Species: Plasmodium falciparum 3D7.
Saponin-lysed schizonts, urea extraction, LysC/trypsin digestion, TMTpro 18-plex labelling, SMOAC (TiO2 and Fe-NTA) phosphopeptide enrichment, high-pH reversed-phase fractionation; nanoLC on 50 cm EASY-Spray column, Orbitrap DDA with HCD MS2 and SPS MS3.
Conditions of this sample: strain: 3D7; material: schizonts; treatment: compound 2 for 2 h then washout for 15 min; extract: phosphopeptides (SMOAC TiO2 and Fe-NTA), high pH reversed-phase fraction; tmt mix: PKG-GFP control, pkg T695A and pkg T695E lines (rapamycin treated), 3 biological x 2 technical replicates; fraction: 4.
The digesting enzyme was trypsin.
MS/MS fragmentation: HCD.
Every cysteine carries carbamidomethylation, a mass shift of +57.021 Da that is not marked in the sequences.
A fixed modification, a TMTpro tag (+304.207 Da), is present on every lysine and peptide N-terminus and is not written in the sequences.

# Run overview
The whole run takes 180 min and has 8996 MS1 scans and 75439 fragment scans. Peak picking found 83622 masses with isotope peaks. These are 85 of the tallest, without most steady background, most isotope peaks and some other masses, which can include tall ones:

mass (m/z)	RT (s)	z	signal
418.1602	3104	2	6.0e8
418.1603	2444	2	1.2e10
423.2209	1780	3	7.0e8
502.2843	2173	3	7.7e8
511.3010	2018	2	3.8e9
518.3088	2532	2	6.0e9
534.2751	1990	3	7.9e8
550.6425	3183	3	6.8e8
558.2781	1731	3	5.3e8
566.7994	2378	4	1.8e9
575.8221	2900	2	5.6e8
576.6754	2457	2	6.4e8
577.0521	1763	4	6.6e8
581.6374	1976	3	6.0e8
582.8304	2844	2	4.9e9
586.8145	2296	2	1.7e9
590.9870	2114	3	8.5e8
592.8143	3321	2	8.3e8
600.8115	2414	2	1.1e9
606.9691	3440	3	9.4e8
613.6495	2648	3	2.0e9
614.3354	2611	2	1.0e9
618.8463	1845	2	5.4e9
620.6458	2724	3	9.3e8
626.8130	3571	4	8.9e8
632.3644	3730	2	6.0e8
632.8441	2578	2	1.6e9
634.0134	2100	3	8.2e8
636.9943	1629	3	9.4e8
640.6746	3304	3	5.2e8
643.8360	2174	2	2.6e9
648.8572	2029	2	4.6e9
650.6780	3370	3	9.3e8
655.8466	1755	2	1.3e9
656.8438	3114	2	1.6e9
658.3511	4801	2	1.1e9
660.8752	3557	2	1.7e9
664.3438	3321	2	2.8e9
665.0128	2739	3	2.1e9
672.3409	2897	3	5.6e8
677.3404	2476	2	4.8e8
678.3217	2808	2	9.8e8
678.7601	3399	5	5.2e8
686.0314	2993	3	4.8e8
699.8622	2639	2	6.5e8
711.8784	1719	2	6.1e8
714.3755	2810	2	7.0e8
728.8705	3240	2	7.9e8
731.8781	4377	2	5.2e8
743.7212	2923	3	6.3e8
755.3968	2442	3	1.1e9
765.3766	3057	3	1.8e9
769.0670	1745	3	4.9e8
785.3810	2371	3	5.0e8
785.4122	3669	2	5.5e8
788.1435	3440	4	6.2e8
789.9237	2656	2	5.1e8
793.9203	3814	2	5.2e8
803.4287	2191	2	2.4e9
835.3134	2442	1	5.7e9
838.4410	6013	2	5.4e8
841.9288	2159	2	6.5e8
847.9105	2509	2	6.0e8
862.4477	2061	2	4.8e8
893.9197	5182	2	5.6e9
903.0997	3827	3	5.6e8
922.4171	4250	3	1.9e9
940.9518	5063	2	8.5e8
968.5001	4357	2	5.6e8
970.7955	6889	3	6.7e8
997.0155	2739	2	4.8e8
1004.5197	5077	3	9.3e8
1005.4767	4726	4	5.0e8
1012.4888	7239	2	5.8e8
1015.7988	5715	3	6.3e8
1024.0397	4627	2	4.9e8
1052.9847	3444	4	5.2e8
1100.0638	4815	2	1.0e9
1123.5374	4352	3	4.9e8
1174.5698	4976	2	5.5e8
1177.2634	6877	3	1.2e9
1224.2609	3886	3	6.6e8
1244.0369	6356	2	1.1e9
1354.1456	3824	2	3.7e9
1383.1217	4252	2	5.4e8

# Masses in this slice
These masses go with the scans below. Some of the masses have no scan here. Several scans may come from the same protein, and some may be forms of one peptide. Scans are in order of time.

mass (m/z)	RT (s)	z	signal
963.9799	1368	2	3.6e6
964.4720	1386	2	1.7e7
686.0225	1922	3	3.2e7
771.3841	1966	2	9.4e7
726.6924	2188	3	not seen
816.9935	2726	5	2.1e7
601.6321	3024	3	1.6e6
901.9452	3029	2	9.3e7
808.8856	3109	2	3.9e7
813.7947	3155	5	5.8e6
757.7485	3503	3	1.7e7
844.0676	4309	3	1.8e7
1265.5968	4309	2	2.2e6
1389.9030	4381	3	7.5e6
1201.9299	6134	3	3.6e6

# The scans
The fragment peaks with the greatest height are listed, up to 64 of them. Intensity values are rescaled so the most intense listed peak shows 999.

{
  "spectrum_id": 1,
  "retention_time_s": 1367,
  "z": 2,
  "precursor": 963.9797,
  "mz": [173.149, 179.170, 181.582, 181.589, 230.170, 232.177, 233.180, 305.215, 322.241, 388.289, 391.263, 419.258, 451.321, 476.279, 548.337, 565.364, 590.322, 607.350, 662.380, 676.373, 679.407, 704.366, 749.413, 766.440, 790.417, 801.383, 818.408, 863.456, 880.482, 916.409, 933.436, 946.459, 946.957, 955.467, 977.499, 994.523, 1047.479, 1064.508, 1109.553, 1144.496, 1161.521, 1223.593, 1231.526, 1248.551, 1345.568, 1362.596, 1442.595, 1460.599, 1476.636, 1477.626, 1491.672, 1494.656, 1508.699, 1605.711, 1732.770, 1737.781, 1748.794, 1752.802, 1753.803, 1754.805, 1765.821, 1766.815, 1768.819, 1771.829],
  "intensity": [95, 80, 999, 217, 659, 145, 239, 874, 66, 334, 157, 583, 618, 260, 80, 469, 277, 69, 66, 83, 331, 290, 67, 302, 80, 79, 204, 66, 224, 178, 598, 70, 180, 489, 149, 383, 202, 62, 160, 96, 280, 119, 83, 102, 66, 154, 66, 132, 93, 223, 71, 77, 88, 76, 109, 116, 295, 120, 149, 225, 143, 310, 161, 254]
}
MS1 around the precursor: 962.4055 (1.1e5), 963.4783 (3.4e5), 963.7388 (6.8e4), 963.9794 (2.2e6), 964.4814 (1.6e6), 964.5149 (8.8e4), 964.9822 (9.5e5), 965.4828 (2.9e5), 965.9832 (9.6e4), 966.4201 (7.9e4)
Fragment ions:
* 451.321 = y1 +K
* 565.364 = y2 +N
* 679.407 = y3 +N
* 766.440 = y4 +S
* 880.482 = y5 +N
* 994.523 = y6 +N
* 1109.553 = y7 +D
* 1223.593 = y8 +N
* 1508.699 = y11 +GNN
* 419.258 = b1 +N
* 476.279 = b2 +G
* 590.322 = b3 +N
* 704.366 = b4 +N
* 818.408 = b5 +N
* 933.436 = b6 +D
* 1047.479 = b7 +N
* 1161.521 = b8 +N
* 1248.551 = b9 +S
* 1362.596 = b10 +N
* 1476.636 = b11 +N
* 548.337 = y2-NH3
* 662.380 = y3-NH3
* 749.413 = y4-NH3
* 863.456 = y5-NH3
* 977.499 = y6-NH3
* 1491.672 = y11-NH3
* 801.383 = b5-NH3
* 916.409 = b6-NH3
* 1144.496 = b8-NH3
* 1231.526 = b9-NH3
* 1345.568 = b10-NH3
* 391.263 = a1
* 676.373 = a4
* 790.417 = a5
* 955.467 = p-NH3^2+
* 305.215 = tag ion
Call: NGNNNDNNSNNK - high
Source protein: Uncharacterized protein (PF3D7_0621100, C6KT49)

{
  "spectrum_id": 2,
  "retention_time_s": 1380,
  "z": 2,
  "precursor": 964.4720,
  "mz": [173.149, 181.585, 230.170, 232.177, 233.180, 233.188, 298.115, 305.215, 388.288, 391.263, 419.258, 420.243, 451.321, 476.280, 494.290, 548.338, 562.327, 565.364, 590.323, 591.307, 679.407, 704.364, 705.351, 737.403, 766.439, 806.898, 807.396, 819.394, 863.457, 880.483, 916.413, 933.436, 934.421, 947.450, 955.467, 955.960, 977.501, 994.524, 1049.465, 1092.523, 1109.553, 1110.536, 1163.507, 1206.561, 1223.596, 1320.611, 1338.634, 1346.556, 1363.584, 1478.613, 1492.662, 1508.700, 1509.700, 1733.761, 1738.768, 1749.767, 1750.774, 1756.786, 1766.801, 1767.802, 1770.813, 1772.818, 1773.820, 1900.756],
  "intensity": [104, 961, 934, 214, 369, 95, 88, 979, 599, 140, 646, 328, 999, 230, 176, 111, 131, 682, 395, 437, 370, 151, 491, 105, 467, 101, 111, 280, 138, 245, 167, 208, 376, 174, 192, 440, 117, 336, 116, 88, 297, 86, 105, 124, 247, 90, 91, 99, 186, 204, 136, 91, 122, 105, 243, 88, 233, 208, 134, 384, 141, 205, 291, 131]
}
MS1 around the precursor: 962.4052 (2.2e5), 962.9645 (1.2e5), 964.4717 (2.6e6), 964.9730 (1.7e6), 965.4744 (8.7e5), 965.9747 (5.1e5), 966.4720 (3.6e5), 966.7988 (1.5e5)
Relative to scan 1, this peptide measures about 0.98 Da heavier. Recurring here: scan 1's y1, y2, y3, y4, y5, y6, y7 and y8. Shifted by that mass: scan 1's b4 to 705.351, b5 to 819.394, b6 to 934.421, b10 to 1363.584, y11 to 1509.700.
Fragment ions:
* 451.321 = y1 +K
* 565.364 = y2 +N
* 679.407 = y3 +N
* 766.439 = y4 +S
* 880.483 = y5 +N
* 994.524 = y6 +N
* 1109.553 = y7 +D
* 1223.596 = y8 +N
* 1338.634 = y9 +N[Deamidated]
* 1509.700 = y11 +GN
* 419.258 = b1 +N
* 476.280 = b2 +G
* 590.323 = b3 +N
* 705.351 = b4 +N[Deamidated]
* 819.394 = b5 +N
* 934.421 = b6 +D
* 1363.584 = b10
* 548.338 = y2-NH3
* 863.457 = y5-NH3
* 977.501 = y6-NH3
* 1092.523 = y7-NH3
* 1206.561 = y8-NH3
* 1320.611 = y9-H2O
* 1492.662 = y11-NH3
* 916.413 = b6-H2O
* 1346.556 = b10-NH3
* 391.263 = a1
* 562.327 = a3
* 955.467 = p-H2O^2+
* 955.960 = p-NH3^2+
* 305.215 = tag ion
Call: NGNN[Deamidated]NDNNSNNK - medium / NGN[Deamidated]NNDNNSNNK - very low / N[Deamidated]GNNNDNNSNNK - very low
Source protein: Uncharacterized protein (PF3D7_0621100, C6KT49)

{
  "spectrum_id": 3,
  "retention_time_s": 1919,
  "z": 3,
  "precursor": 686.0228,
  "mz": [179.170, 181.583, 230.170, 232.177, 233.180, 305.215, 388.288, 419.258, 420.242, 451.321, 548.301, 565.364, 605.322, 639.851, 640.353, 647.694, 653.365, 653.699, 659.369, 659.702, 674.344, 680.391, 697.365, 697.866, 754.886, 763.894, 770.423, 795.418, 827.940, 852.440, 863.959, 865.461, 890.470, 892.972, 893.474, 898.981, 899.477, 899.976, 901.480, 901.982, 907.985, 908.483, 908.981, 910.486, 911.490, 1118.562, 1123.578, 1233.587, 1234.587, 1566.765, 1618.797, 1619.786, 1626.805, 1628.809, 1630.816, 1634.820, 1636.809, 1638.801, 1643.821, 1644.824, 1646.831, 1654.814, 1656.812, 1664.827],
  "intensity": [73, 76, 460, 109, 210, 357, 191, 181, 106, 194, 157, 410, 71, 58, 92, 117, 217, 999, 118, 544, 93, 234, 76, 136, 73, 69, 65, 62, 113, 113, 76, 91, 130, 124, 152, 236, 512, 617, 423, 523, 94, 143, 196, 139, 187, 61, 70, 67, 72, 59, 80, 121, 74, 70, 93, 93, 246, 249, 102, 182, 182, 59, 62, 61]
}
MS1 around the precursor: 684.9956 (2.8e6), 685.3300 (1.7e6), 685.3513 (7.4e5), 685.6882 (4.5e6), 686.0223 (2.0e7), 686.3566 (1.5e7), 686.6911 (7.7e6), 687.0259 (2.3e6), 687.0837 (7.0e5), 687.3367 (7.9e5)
Fragment ions:
* 451.321 = y1 +K
* 565.364 = y2 +N
* 680.391 = y3 +D
* 795.418 = y4 +D
* 852.440 = y5 +G
* 754.886 = y8^2+ +GS[Phospho]K
* 419.258 = b1 +N
* 548.301 = b2 +E
* 605.322 = b3 +G
* 1619.786 = y9-H2O
* 770.423 = y9-H3PO4^2+
* 674.344 = b4-H3PO4
* 639.851 = b7-H3PO4^2+
* 697.365 = b8-H3PO4^2+
* 653.365 = p-H3PO4^3+
* 305.215 = tag ion
Call: NEGS[Phospho]KGDDNK - high
Source protein: AAA family ATPase, putative (PF3D7_0803500, Q8IAN5)

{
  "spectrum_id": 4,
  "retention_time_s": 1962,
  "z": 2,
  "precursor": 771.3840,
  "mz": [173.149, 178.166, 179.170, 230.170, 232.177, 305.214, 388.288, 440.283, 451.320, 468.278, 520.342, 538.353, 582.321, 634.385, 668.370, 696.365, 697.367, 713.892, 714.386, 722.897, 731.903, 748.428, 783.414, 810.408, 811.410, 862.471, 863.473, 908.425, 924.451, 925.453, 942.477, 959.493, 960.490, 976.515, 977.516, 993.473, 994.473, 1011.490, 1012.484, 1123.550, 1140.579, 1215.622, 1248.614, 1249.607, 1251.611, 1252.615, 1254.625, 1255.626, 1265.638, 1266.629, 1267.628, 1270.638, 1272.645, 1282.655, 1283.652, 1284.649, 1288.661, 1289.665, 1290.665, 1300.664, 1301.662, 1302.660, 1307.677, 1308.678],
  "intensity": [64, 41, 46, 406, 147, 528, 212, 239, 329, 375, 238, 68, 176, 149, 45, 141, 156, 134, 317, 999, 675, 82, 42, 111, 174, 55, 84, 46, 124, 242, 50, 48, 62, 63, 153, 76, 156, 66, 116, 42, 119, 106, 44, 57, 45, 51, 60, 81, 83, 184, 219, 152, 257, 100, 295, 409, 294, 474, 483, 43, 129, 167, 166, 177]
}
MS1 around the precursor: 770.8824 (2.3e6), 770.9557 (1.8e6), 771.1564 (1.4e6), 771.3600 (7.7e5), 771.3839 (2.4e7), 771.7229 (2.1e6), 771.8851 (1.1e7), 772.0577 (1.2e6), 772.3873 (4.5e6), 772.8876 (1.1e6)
Fragment ions:
* 451.320 = y1 +K
* 468.278 = b1 +Y
* 582.321 = b2 +N
* 696.365 = b3 +N
* 810.408 = b4 +N
* 924.451 = b5 +N
* 520.342 = y2-H3PO4
* 634.385 = y3-H3PO4
* 748.428 = y4-H3PO4
* 862.471 = y5-H3PO4
* 976.515 = y6-H3PO4
* 993.473 = b6-H3PO4
* 440.283 = a1
* 668.370 = a3
* 305.214 = tag ion
Call: YNNNNS[Phospho]K - high
Source protein: Uncharacterized protein (PF3D7_1443100, Q8IL40)

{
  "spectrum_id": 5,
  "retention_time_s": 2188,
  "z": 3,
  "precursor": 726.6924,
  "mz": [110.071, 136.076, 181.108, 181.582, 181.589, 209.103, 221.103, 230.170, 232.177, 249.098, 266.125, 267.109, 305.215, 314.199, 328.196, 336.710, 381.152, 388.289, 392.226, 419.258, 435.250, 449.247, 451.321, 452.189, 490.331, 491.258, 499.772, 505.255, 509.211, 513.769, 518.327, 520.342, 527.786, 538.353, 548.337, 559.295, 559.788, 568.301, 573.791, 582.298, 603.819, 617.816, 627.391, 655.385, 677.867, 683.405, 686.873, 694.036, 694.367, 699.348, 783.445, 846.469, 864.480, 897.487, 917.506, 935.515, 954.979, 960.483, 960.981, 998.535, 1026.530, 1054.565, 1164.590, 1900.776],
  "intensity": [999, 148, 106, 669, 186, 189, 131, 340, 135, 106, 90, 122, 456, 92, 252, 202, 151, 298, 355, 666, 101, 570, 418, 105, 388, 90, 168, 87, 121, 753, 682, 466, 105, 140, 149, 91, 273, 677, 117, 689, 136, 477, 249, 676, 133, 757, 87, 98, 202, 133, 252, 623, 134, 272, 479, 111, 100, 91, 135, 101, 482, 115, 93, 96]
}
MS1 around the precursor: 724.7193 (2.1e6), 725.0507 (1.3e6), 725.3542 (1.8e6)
Fragment ions:
* 451.321 = y1 +K
* 419.258 = b1 +N
* 518.327 = b2 +V
* 655.385 = b3 +H
* 328.196 = b3^2+
* 783.445 = b4 +Q
* 392.226 = b4^2+
* 897.487 = b5 +N
* 449.247 = b5^2+
* 1026.530 = b6 +E
* 513.769 = b6^2+
* 582.298 = b7^2+ +H
* 617.816 = b8^2+ +A
* 699.348 = b9^2+ +Y
* 520.342 = y2-H3PO4
* 683.405 = y3-H3PO4
* 846.469 = y4-H3PO4
* 917.506 = y5-H3PO4
* 1054.565 = y6-H3PO4
* 527.786 = y6-H3PO4^2+
* 505.255 = b6-NH3^2+
* 573.791 = b7-NH3^2+
* 490.331 = a2
* 627.391 = a3
* 998.535 = a6
* 694.036 = p-H3PO4^3+
* 181.108 = internal HA-CO
* 209.103 = internal HA
* 249.098 = internal EH-H2O
* 266.125 = internal HQ
* 267.109 = internal EH
* 381.152 = internal NEH
* 452.189 = internal NEHA
* 509.211 = internal HQNE
* 110.071 = H immonium
* 136.076 = Y immonium
* 305.215 = tag ion
* 694.367 = p-H3PO4^3+ 13C
Call: NVHQNEHAYYS[Phospho]K - high
Source protein: AAA family ATPase, putative (PF3D7_0803500, Q8IAN5)

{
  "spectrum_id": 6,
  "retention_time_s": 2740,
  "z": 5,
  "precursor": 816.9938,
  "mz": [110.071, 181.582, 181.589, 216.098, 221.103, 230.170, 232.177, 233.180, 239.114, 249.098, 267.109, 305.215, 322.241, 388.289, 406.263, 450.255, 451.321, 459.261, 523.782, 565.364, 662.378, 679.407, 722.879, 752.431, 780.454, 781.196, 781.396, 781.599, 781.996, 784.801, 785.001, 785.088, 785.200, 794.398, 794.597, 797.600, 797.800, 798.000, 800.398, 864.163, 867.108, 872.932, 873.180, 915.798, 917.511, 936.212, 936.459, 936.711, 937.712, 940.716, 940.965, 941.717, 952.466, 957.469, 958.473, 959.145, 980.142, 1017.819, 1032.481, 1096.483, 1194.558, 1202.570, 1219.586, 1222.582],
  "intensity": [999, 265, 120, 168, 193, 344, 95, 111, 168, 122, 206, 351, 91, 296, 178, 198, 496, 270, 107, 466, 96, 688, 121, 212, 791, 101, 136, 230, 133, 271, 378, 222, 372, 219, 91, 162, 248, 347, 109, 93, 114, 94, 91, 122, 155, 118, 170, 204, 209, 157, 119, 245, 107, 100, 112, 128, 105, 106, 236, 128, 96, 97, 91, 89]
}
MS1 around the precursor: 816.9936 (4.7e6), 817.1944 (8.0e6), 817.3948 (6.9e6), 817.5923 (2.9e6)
Fragment ions:
* 451.321 = y1 +K
* 565.364 = y2 +N
* 679.407 = y3 +N
* 780.454 = y4 +T
* 917.511 = y5 +H
* 459.261 = y5^2+
* 523.782 = y6^2+ +E
* 406.263 = b1 +T
* 662.378 = y3-NH3
* 450.255 = y5-H2O^2+
* 794.398 = y11-NH3^2+
* 1219.586 = y18-NH3^2+
* 1096.483 = b7-H3PO4
* 110.071 = H immonium
* 305.215 = tag ion
Call: TM[Oxidation]ES[Phospho]ETDKREHEANNTLSQEEHTNNK - low / TM[Oxidation]ESET[Phospho]DKREHEANNTLSQEEHTNNK - very low / T[Phospho]M[Oxidation]ESETDKREHEANNTLSQEEHTNNK - very low
Source protein: Uncharacterized protein (PF3D7_0621100, C6KT49), if the peptide is right

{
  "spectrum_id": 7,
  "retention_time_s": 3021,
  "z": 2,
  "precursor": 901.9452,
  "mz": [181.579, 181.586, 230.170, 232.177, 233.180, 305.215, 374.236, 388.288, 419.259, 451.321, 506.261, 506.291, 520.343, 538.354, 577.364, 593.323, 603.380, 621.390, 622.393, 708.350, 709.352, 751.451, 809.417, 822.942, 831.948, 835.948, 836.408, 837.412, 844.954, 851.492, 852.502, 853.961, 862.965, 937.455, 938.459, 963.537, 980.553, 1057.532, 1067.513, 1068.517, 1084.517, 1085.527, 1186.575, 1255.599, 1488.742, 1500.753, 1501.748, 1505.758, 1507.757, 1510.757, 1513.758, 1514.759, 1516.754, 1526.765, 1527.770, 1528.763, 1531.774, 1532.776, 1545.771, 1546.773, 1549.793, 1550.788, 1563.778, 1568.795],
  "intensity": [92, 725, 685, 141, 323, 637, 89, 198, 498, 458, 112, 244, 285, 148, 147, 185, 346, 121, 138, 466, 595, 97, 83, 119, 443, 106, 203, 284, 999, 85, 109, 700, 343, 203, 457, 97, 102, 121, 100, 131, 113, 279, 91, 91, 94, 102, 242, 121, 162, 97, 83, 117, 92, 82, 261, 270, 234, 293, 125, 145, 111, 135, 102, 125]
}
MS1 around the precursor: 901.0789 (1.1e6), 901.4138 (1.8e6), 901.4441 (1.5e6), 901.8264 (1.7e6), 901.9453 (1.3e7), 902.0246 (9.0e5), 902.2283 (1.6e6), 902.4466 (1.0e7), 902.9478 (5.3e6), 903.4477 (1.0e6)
Fragment ions:
* 451.321 = y1 +K
* 538.354 = y2 +S
* 419.259 = b1 +N
* 506.291 = b2 +S
* 593.323 = b3 +S
* 708.350 = b4 +D
* 836.408 = b5 +Q
* 937.455 = b6 +T
* 1084.517 = b7 +F
* 520.343 = y2-H2O
* 621.390 = y3-H3PO4
* 305.215 = tag ion
Call: NSSDQTFT[Phospho]SK - medium / NSSDQTFTS[Phospho]K - very low
Source protein: Uncharacterized protein (PF3D7_0621100, C6KT49)

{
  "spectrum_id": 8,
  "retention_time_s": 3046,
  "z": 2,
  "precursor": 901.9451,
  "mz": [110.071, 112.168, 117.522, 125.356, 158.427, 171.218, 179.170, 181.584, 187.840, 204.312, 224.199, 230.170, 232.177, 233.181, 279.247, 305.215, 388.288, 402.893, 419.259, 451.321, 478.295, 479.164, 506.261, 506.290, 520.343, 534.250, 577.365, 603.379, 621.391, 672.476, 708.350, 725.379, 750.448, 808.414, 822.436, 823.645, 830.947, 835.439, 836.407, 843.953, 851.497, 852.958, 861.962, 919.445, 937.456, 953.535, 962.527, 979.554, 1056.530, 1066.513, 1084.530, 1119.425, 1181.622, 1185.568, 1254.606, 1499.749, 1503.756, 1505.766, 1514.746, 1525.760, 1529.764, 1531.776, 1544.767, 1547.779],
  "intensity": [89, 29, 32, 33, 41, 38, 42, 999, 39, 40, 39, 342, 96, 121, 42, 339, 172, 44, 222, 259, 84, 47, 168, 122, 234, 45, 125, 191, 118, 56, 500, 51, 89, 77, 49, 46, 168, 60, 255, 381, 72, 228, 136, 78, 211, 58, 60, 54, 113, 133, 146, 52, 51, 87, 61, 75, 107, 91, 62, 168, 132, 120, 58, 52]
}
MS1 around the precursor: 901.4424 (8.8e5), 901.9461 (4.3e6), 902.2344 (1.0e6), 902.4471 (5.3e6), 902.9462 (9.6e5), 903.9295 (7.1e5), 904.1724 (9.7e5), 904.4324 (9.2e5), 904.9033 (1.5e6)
Fragment ions:
* 451.321 = y1 +K
* 419.259 = b1 +N
* 506.290 = b2 +S
* 708.350 = b4 +SD
* 836.407 = b5 +Q
* 937.456 = b6 +T
* 1084.530 = b7 +F
* 1185.568 = b8 +T
* 520.343 = y2-H3PO4
* 621.391 = y3-H3PO4
* 919.445 = b6-H2O
* 1066.513 = b7-H2O
* 1254.606 = b9-H3PO4
* 478.295 = a2
* 808.414 = a5
* 1056.530 = a7
* 852.958 = p-H3PO4^2+
* 305.215 = tag ion
Call: NSSDQTFTS[Phospho]K - high
Source protein: Uncharacterized protein (PF3D7_0621100, C6KT49)

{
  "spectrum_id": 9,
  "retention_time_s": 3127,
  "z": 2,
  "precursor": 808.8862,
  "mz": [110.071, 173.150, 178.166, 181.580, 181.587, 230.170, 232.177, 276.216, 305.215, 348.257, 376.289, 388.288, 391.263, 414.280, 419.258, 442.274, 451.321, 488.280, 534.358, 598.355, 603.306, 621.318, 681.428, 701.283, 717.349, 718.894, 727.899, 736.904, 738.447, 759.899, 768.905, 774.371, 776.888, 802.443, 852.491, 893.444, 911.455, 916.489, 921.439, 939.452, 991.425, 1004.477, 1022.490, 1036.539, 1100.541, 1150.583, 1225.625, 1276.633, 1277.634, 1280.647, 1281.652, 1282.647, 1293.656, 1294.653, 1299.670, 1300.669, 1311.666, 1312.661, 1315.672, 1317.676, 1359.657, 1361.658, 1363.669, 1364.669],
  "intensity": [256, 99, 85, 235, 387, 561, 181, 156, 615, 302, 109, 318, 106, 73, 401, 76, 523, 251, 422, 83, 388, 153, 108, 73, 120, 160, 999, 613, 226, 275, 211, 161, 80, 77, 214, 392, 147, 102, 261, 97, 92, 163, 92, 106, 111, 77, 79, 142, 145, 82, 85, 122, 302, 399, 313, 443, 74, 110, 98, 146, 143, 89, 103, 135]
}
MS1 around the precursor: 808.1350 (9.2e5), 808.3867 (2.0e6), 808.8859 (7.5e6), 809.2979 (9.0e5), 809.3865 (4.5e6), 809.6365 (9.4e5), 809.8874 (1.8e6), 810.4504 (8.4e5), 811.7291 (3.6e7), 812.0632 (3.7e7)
Fragment ions:
* 451.321 = y1 +K
* 598.355 = y2 +M[Oxidation]
* 802.443 = y4 +GF
* 916.489 = y5 +N
* 419.258 = b1 +N
* 701.283 = b3 +S[Phospho]D
* 534.358 = y2-CH4SO
* 681.428 = y3-CH4SO
* 738.447 = y4-CH4SO
* 852.491 = y5-CH4SO
* 1100.541 = y7-H3PO4
* 488.280 = b2-H3PO4
* 603.306 = b3-H3PO4
* 717.349 = b4-H3PO4
* 774.371 = b5-H3PO4
* 921.439 = b6-H3PO4
* 391.263 = a1
* 759.899 = p-H3PO4^2+
* 776.888 = p-CH4SO^2+
* 305.215 = tag ion
Call: NS[Phospho]DNGFM[Oxidation]K - high
Source protein: Uncharacterized protein (PF3D7_1443100, Q8IL40)

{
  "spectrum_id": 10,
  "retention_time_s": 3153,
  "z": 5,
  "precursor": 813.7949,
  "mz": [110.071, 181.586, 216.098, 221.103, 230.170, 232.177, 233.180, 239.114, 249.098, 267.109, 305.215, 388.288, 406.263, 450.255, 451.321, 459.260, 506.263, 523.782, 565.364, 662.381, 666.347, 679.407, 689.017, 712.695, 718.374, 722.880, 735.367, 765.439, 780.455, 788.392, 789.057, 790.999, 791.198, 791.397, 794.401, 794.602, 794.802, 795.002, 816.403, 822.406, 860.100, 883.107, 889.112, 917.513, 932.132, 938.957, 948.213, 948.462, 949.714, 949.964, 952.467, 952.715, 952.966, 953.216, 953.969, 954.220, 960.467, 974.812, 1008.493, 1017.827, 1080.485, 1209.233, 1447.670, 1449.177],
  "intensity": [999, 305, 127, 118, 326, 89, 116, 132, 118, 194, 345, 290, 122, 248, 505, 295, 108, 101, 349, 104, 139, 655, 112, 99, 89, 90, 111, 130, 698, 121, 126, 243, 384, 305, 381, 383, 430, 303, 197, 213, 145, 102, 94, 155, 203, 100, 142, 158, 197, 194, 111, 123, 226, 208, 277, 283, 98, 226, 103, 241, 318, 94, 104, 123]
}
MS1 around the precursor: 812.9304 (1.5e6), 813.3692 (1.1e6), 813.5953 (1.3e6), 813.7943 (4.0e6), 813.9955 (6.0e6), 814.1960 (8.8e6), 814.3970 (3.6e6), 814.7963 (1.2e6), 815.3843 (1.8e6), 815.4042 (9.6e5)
Fragment ions:
* 451.321 = y1 +K
* 565.364 = y2 +N
* 679.407 = y3 +N
* 780.455 = y4 +T
* 917.513 = y5 +H
* 459.260 = y5^2+
* 523.782 = y6^2+ +E
* 406.263 = b1 +T
* 666.347 = b3 +ME
* 948.462 = b10^2+
* 662.381 = y3-NH3
* 450.255 = y5-H2O^2+
* 794.401 = y11-NH3^2+
* 1008.493 = y15-NH3^2+
* 735.367 = b4-H3PO4
* 1080.485 = b7-H3PO4
* 110.071 = H immonium
* 305.215 = tag ion
Call: TMES[Phospho]ETDKREHEANNTLSQEEHTNNK - medium / TMESET[Phospho]DKREHEANNTLSQEEHTNNK - very low
Source protein: Uncharacterized protein (PF3D7_0621100, C6KT49)

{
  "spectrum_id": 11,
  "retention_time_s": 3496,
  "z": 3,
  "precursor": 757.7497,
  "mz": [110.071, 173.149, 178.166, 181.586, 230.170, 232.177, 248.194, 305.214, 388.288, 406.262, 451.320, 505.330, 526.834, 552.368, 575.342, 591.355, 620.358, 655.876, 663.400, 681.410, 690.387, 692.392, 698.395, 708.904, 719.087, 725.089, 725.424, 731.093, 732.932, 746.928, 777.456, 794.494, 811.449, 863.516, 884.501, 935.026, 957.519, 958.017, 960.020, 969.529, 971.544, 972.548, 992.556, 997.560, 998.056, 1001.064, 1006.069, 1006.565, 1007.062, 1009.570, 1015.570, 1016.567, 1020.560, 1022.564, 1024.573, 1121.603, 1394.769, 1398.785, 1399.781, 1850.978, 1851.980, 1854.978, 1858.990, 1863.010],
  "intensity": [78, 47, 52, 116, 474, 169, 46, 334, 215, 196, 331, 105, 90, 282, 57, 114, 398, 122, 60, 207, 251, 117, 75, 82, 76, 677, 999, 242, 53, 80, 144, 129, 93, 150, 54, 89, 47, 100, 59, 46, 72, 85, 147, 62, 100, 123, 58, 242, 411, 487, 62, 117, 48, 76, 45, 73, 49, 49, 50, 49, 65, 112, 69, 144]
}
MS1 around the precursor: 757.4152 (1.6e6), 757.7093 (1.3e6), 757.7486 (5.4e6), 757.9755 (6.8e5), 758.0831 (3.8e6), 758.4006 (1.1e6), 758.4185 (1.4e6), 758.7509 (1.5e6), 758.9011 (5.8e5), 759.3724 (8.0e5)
Fragment ions:
* 451.320 = y1 +K
* 552.368 = y2 +T
* 681.410 = y3 +E
* 794.494 = y4 +I
* 406.262 = b1 +T
* 505.330 = b2 +V
* 620.358 = b3 +D
* 526.834 = b4^2+ +K
* 591.355 = b5^2+ +E
* 655.876 = b6^2+ +E
* 663.400 = y3-H2O
* 863.516 = y5-H3PO4
* 992.556 = y6-H3PO4
* 1121.603 = y7-H3PO4
* 884.501 = y10-H3PO4^2+
* 690.387 = b7-H3PO4^2+
* 746.928 = b8-H3PO4^2+
* 811.449 = b9-H3PO4^2+
* 725.089 = p-H3PO4^3+
* 305.214 = tag ion
* 725.424 = p-H3PO4^3+ 13C
Call: TVDKEES[Phospho]IETK - high
Source protein: Nuclear nucleic acid-binding protein C1D (PF3D7_1445500, Q8IL18)

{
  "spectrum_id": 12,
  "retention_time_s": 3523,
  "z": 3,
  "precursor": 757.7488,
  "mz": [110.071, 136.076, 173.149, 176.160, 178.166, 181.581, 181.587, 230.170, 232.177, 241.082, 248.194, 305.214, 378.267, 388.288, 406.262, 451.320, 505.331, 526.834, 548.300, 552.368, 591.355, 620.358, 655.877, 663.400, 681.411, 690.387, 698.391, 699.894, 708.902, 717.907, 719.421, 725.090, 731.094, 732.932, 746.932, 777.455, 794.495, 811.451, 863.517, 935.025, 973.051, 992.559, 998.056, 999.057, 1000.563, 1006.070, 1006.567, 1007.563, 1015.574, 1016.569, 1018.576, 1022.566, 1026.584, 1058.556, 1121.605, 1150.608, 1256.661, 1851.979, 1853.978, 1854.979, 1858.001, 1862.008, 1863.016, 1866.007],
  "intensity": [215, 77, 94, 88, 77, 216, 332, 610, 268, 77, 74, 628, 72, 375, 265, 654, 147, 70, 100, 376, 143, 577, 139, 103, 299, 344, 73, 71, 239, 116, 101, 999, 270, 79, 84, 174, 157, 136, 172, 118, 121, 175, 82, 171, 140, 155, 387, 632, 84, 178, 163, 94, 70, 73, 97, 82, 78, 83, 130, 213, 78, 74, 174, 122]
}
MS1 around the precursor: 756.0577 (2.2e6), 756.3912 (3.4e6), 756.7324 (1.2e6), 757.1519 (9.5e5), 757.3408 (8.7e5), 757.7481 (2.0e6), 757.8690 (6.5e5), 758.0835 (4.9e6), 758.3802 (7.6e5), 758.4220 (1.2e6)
The same precursor as scan 11 and at about the same time. Shared peaks include scan 11's b3, b4^2+, b5^2+, b6^2+, y1, y2, y3 and y4.
Fragment ions:
* 451.320 = y1 +K
* 552.368 = y2 +T
* 681.411 = y3 +E
* 794.495 = y4 +I
* 406.262 = b1 +T
* 505.331 = b2 +V
* 620.358 = b3 +D
* 526.834 = b4^2+ +K
* 591.355 = b5^2+ +E
* 655.877 = b6^2+ +E
* 663.400 = y3-H2O
* 863.517 = y5-H3PO4
* 992.559 = y6-H3PO4
* 1121.605 = y7-H3PO4
* 690.387 = b7-H3PO4^2+
* 746.932 = b8-H3PO4^2+
* 811.451 = b9-H3PO4^2+
* 378.267 = a1
* 725.090 = p-H3PO4^3+
* 305.214 = tag ion
Call: TVDKEES[Phospho]IETK - high
Source protein: Nuclear nucleic acid-binding protein C1D (PF3D7_1445500, Q8IL18)

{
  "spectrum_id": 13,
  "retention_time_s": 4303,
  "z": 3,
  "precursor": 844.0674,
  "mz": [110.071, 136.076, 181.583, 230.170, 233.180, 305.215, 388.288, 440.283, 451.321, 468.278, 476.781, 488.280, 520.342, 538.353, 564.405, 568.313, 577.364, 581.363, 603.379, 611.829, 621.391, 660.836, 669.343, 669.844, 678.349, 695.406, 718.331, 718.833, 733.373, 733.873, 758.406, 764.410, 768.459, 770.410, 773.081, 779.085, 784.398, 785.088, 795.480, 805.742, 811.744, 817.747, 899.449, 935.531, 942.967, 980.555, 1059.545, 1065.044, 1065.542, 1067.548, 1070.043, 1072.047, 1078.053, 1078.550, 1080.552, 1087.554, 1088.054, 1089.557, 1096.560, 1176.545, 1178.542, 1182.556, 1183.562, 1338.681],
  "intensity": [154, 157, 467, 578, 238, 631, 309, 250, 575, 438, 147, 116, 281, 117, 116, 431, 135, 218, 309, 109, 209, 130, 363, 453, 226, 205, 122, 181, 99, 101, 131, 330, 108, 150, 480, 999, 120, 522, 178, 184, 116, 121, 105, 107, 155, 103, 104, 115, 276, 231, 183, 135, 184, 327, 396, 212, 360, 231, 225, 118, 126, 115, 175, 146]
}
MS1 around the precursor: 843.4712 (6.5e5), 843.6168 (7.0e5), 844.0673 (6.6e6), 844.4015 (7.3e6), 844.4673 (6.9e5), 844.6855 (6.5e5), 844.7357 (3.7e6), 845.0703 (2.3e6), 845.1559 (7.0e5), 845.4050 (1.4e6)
Fragment ions:
* 451.321 = y1 +K
* 468.278 = b1 +Y
* 581.363 = b2 +I
* 695.406 = b3 +N
* 476.781 = b5^2+ +TR
* 718.331 = b9^2+
* 520.342 = y2-H3PO4
* 621.391 = y3-H3PO4
* 768.459 = y4-H3PO4
* 935.531 = b5-NH3
* 568.313 = b7-H3PO4^2+
* 611.829 = b8-H3PO4^2+
* 669.343 = b9-H3PO4^2+
* 733.373 = b10-H3PO4^2+
* 440.283 = a1
* 136.076 = Y immonium
* 305.215 = tag ion
* 669.844 = b9-H3PO4^2+ 13C
* 718.833 = b9^2+ 13C
* 733.873 = b10-H3PO4^2+ 13C
Call: YINTRNS[Phospho]SDQTFTS[Phospho]K - low / YINTRNS[Phospho]SDQTFT[Phospho]SK - low
Source protein: Uncharacterized protein (PF3D7_0621100, C6KT49)

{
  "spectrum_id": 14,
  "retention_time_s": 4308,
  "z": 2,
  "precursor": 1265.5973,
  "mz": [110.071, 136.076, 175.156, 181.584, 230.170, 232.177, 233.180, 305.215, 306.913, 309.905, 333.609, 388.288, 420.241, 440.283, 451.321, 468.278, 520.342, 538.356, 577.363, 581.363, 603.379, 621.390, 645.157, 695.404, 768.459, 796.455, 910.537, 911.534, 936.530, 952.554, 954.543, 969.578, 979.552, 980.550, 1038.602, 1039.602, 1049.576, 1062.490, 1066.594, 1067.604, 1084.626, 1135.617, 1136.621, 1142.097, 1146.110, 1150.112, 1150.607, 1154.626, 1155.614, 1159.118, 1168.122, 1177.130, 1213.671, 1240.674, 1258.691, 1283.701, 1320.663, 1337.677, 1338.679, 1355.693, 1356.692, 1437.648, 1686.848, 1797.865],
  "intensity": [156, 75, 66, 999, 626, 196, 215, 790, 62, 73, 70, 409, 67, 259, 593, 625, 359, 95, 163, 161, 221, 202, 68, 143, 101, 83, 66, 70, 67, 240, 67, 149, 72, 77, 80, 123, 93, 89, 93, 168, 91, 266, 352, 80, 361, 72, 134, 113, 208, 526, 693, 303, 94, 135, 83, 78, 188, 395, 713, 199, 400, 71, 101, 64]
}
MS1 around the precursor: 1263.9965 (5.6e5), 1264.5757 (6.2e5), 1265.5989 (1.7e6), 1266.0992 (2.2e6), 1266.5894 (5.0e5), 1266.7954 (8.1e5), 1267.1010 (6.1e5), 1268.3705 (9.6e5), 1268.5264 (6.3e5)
Fragment ions:
* 451.321 = y1 +K
* 468.278 = b1 +Y
* 581.363 = b2 +I
* 695.404 = b3 +N
* 796.455 = b4 +T
* 952.554 = b5 +R
* 1066.594 = b6 +N
* 1240.674 = b8 +SS
* 1355.693 = b9 +D
* 520.342 = y2-H3PO4
* 621.390 = y3-H3PO4
* 768.459 = y4-H3PO4
* 1049.576 = b6-NH3
* 1135.617 = b7-H2O
* 1337.677 = b9-H2O
* 1338.679 = b9-NH3
* 440.283 = a1
* 1038.602 = a6
* 136.076 = Y immonium
* 305.215 = tag ion
* 1136.621 = b7-H2O 13C
Call: YINTRNSSDQT[Phospho]FTS[Phospho]K - fairly high / YINTRNSSDQT[Phospho]FT[Phospho]SK - very low
Source protein: Uncharacterized protein (PF3D7_0621100, C6KT49)

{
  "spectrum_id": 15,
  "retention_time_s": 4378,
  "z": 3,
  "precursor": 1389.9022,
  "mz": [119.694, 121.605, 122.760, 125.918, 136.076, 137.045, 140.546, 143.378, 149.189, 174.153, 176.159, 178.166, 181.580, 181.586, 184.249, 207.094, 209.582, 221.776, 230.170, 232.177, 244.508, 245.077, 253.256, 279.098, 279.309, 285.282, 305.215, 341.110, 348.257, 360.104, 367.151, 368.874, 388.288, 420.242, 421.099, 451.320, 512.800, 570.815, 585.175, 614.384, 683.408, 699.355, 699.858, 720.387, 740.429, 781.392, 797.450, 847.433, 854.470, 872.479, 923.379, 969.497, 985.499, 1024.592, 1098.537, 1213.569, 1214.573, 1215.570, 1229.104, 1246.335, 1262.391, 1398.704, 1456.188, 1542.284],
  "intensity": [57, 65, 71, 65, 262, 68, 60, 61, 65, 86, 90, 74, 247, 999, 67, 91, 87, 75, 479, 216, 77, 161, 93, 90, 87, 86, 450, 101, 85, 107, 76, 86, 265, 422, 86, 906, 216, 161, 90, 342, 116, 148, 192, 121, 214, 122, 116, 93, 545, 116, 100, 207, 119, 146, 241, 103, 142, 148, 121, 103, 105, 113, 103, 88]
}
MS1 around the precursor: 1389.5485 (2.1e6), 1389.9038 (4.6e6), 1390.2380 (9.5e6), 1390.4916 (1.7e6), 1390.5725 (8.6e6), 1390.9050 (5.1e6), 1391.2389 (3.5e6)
Fragment ions:
* 451.320 = y1 +K
* 614.384 = y2 +Y
* 420.242 = b1 +D
* 1024.592 = b4 +KGD
* 512.800 = b4^2+
* 699.355 = b7^2+ +DEE
* 683.408 = y3-H3PO4
* 740.429 = y4-H3PO4
* 797.450 = y5-H3PO4
* 854.470 = y6-H3PO4
* 969.497 = y7-H3PO4
* 1098.537 = y8-H3PO4
* 1213.569 = y9-H3PO4
* 360.104 = internal DDE
* 720.387 = internal KGDD
* 136.076 = Y immonium
* 305.215 = tag ion
* 699.858 = b7^2+ 13C
* 1214.573 = y9-H3PO4 13C
* 1215.570 = y9-H3PO4 13C2
Call: DKGDDEEYEDDDEENDDGYDEDGGGS[Phospho]YK - fairly high
Source protein: Uncharacterized protein (PF3D7_1443100, Q8IL40)

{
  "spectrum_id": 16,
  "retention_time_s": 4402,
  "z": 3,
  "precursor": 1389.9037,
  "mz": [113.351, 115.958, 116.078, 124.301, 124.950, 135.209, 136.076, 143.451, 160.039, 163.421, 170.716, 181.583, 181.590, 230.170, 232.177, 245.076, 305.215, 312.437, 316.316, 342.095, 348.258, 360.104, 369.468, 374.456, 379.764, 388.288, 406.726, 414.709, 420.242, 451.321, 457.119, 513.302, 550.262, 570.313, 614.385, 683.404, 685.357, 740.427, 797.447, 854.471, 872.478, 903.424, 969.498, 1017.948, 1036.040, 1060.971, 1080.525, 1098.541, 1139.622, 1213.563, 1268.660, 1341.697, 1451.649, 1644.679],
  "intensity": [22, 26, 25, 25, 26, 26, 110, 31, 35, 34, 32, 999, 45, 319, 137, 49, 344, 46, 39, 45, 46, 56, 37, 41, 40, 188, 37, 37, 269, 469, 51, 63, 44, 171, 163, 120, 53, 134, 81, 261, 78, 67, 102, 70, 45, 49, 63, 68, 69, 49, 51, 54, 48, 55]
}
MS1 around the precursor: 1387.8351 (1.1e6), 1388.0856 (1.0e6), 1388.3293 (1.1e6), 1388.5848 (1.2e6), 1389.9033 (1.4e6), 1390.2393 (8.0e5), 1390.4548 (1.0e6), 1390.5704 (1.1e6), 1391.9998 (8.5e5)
The same precursor as scan 15 and at about the same time. Shared peaks include scan 15's b1, y1 and y2.
Fragment ions:
* 451.321 = y1 +K
* 614.385 = y2 +Y
* 420.242 = b1 +D
* 1139.622 = b5
* 570.313 = b5^2+
* 1268.660 = b6 +E
* 1017.948 = b12^2+
* 683.404 = y3-H3PO4
* 740.427 = y4-H3PO4
* 797.447 = y5-H3PO4
* 854.471 = y6-H3PO4
* 969.498 = y7-H3PO4
* 1098.541 = y8-H3PO4
* 1213.563 = y9-H3PO4
* 342.095 = internal DDE-H2O
* 360.104 = internal DDE
* 136.076 = Y immonium
* 305.215 = tag ion
Call: DKGDDEEYEDDDEENDDGYDEDGGGS[Phospho]YK - fairly high
Source protein: Uncharacterized protein (PF3D7_1443100, Q8IL40)

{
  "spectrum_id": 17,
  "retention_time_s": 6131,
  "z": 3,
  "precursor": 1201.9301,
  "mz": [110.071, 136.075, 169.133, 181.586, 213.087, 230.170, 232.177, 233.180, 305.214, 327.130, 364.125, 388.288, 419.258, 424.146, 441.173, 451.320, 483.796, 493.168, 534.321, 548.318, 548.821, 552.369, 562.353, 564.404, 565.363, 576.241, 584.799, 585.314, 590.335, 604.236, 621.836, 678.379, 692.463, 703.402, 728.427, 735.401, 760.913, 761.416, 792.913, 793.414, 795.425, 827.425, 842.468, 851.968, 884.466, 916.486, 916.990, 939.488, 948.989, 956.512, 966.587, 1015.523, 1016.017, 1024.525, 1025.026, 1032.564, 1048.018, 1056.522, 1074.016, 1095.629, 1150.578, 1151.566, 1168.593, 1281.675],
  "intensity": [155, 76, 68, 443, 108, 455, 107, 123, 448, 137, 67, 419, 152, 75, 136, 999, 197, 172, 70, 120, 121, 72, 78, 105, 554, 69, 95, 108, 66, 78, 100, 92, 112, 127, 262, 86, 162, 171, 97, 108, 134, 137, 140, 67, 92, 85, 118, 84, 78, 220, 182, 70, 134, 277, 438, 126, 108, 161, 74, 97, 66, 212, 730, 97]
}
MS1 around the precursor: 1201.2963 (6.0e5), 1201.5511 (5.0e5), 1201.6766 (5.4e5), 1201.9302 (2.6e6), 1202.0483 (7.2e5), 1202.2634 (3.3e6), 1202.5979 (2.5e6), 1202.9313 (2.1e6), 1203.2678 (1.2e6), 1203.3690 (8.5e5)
Fragment ions:
* 451.320 = y1 +K
* 565.363 = y2 +N
* 728.427 = y3 +Y
* 842.468 = y4 +N
* 956.512 = y5 +N
* 1168.593 = y7 +PD
* 584.799 = y7^2+
* 1281.675 = y8 +I
* 419.258 = b1 +N
* 966.587 = b3 +KD
* 483.796 = b3^2+
* 1095.629 = b4 +E
* 548.318 = b4^2+
* 621.836 = b5^2+ +M[Oxidation]
* 678.379 = b6^2+ +L
* 735.401 = b7^2+ +N
* 792.913 = b8^2+ +D
* 939.488 = y5-NH3
* 1150.578 = y7-H2O
* 1151.566 = y7-NH3
* 827.425 = b9-H3PO4^2+
* 1056.522 = b13-H3PO4^2+
* 213.087 = internal PD
* 327.130 = internal PDN
* 441.173 = internal PDNN
* 604.236 = internal PDNNY
* 136.075 = Y immonium
* 305.214 = tag ion
* 548.821 = b4^2+ 13C
* 793.414 = b8^2+ 13C
Call: NKDEM[Oxidation]LNDS[Phospho]LETDIIPDNNYNK - fairly high
Source protein: Uncharacterized protein (PF3D7_0621100, C6KT49)

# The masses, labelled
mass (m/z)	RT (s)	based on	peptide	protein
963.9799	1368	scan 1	NGNNNDNNSNNK	Uncharacterized protein (C6KT49)
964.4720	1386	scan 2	NGNN[Deamidated]NDNNSNNK (site uncertain)	Uncharacterized protein (C6KT49)
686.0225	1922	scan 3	NEGS[Phospho]KGDDNK	AAA family ATPase, putative (Q8IAN5)
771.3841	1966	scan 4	YNNNNS[Phospho]K	Uncharacterized protein (Q8IL40)
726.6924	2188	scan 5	NVHQNEHAYYS[Phospho]K	AAA family ATPase, putative (Q8IAN5)
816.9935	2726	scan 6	TM[Oxidation]ES[Phospho]ETDKREHEANNTLSQEEHTNNK (uncertain)	Uncharacterized protein (C6KT49), if the peptide is right
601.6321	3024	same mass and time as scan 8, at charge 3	NSSDQTFTS[Phospho]K	Uncharacterized protein (C6KT49)
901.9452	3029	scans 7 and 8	NSSDQTFTS[Phospho]K	Uncharacterized protein (C6KT49)
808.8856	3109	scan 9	NS[Phospho]DNGFM[Oxidation]K	Uncharacterized protein (Q8IL40)
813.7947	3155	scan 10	TMES[Phospho]ETDKREHEANNTLSQEEHTNNK (site uncertain)	Uncharacterized protein (C6KT49)
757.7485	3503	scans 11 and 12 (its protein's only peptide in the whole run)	TVDKEES[Phospho]IETK	Nuclear nucleic acid-binding protein C1D (Q8IL18) (rests on one peptide)
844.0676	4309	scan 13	YINTRNS[Phospho]SDQTFTS[Phospho]K (site uncertain)	Uncharacterized protein (C6KT49)
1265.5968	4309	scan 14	YINTRNSSDQT[Phospho]FTS[Phospho]K (site uncertain)	Uncharacterized protein (C6KT49)
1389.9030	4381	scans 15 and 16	DKGDDEEYEDDDEENDDGYDEDGGGS[Phospho]YK	Uncharacterized protein (Q8IL40)
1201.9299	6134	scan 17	NKDEM[Oxidation]LNDS[Phospho]LETDIIPDNNYNK	Uncharacterized protein (C6KT49)

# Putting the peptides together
- Scans 1, 2, 7, 8, 10, 13, 14 and 17: 5 peptides of Uncharacterized protein (PF3D7_0621100, C6KT49). These scans cover residues 148-162, 852-863, 1065-1090 and 1262-1283 of its 1354 residues. Scan 6 may belong here too.
- Scans 3 and 5: 2 peptides of AAA family ATPase, putative (PF3D7_0803500, Q8IAN5). These scans cover residues 199-210 and 287-296 of its 1467 residues.
- Scans 4, 9, 15 and 16: 3 peptides of Uncharacterized protein (PF3D7_1443100, Q8IL40). These scans cover residues 233-267 and 396-403 of its 574 residues.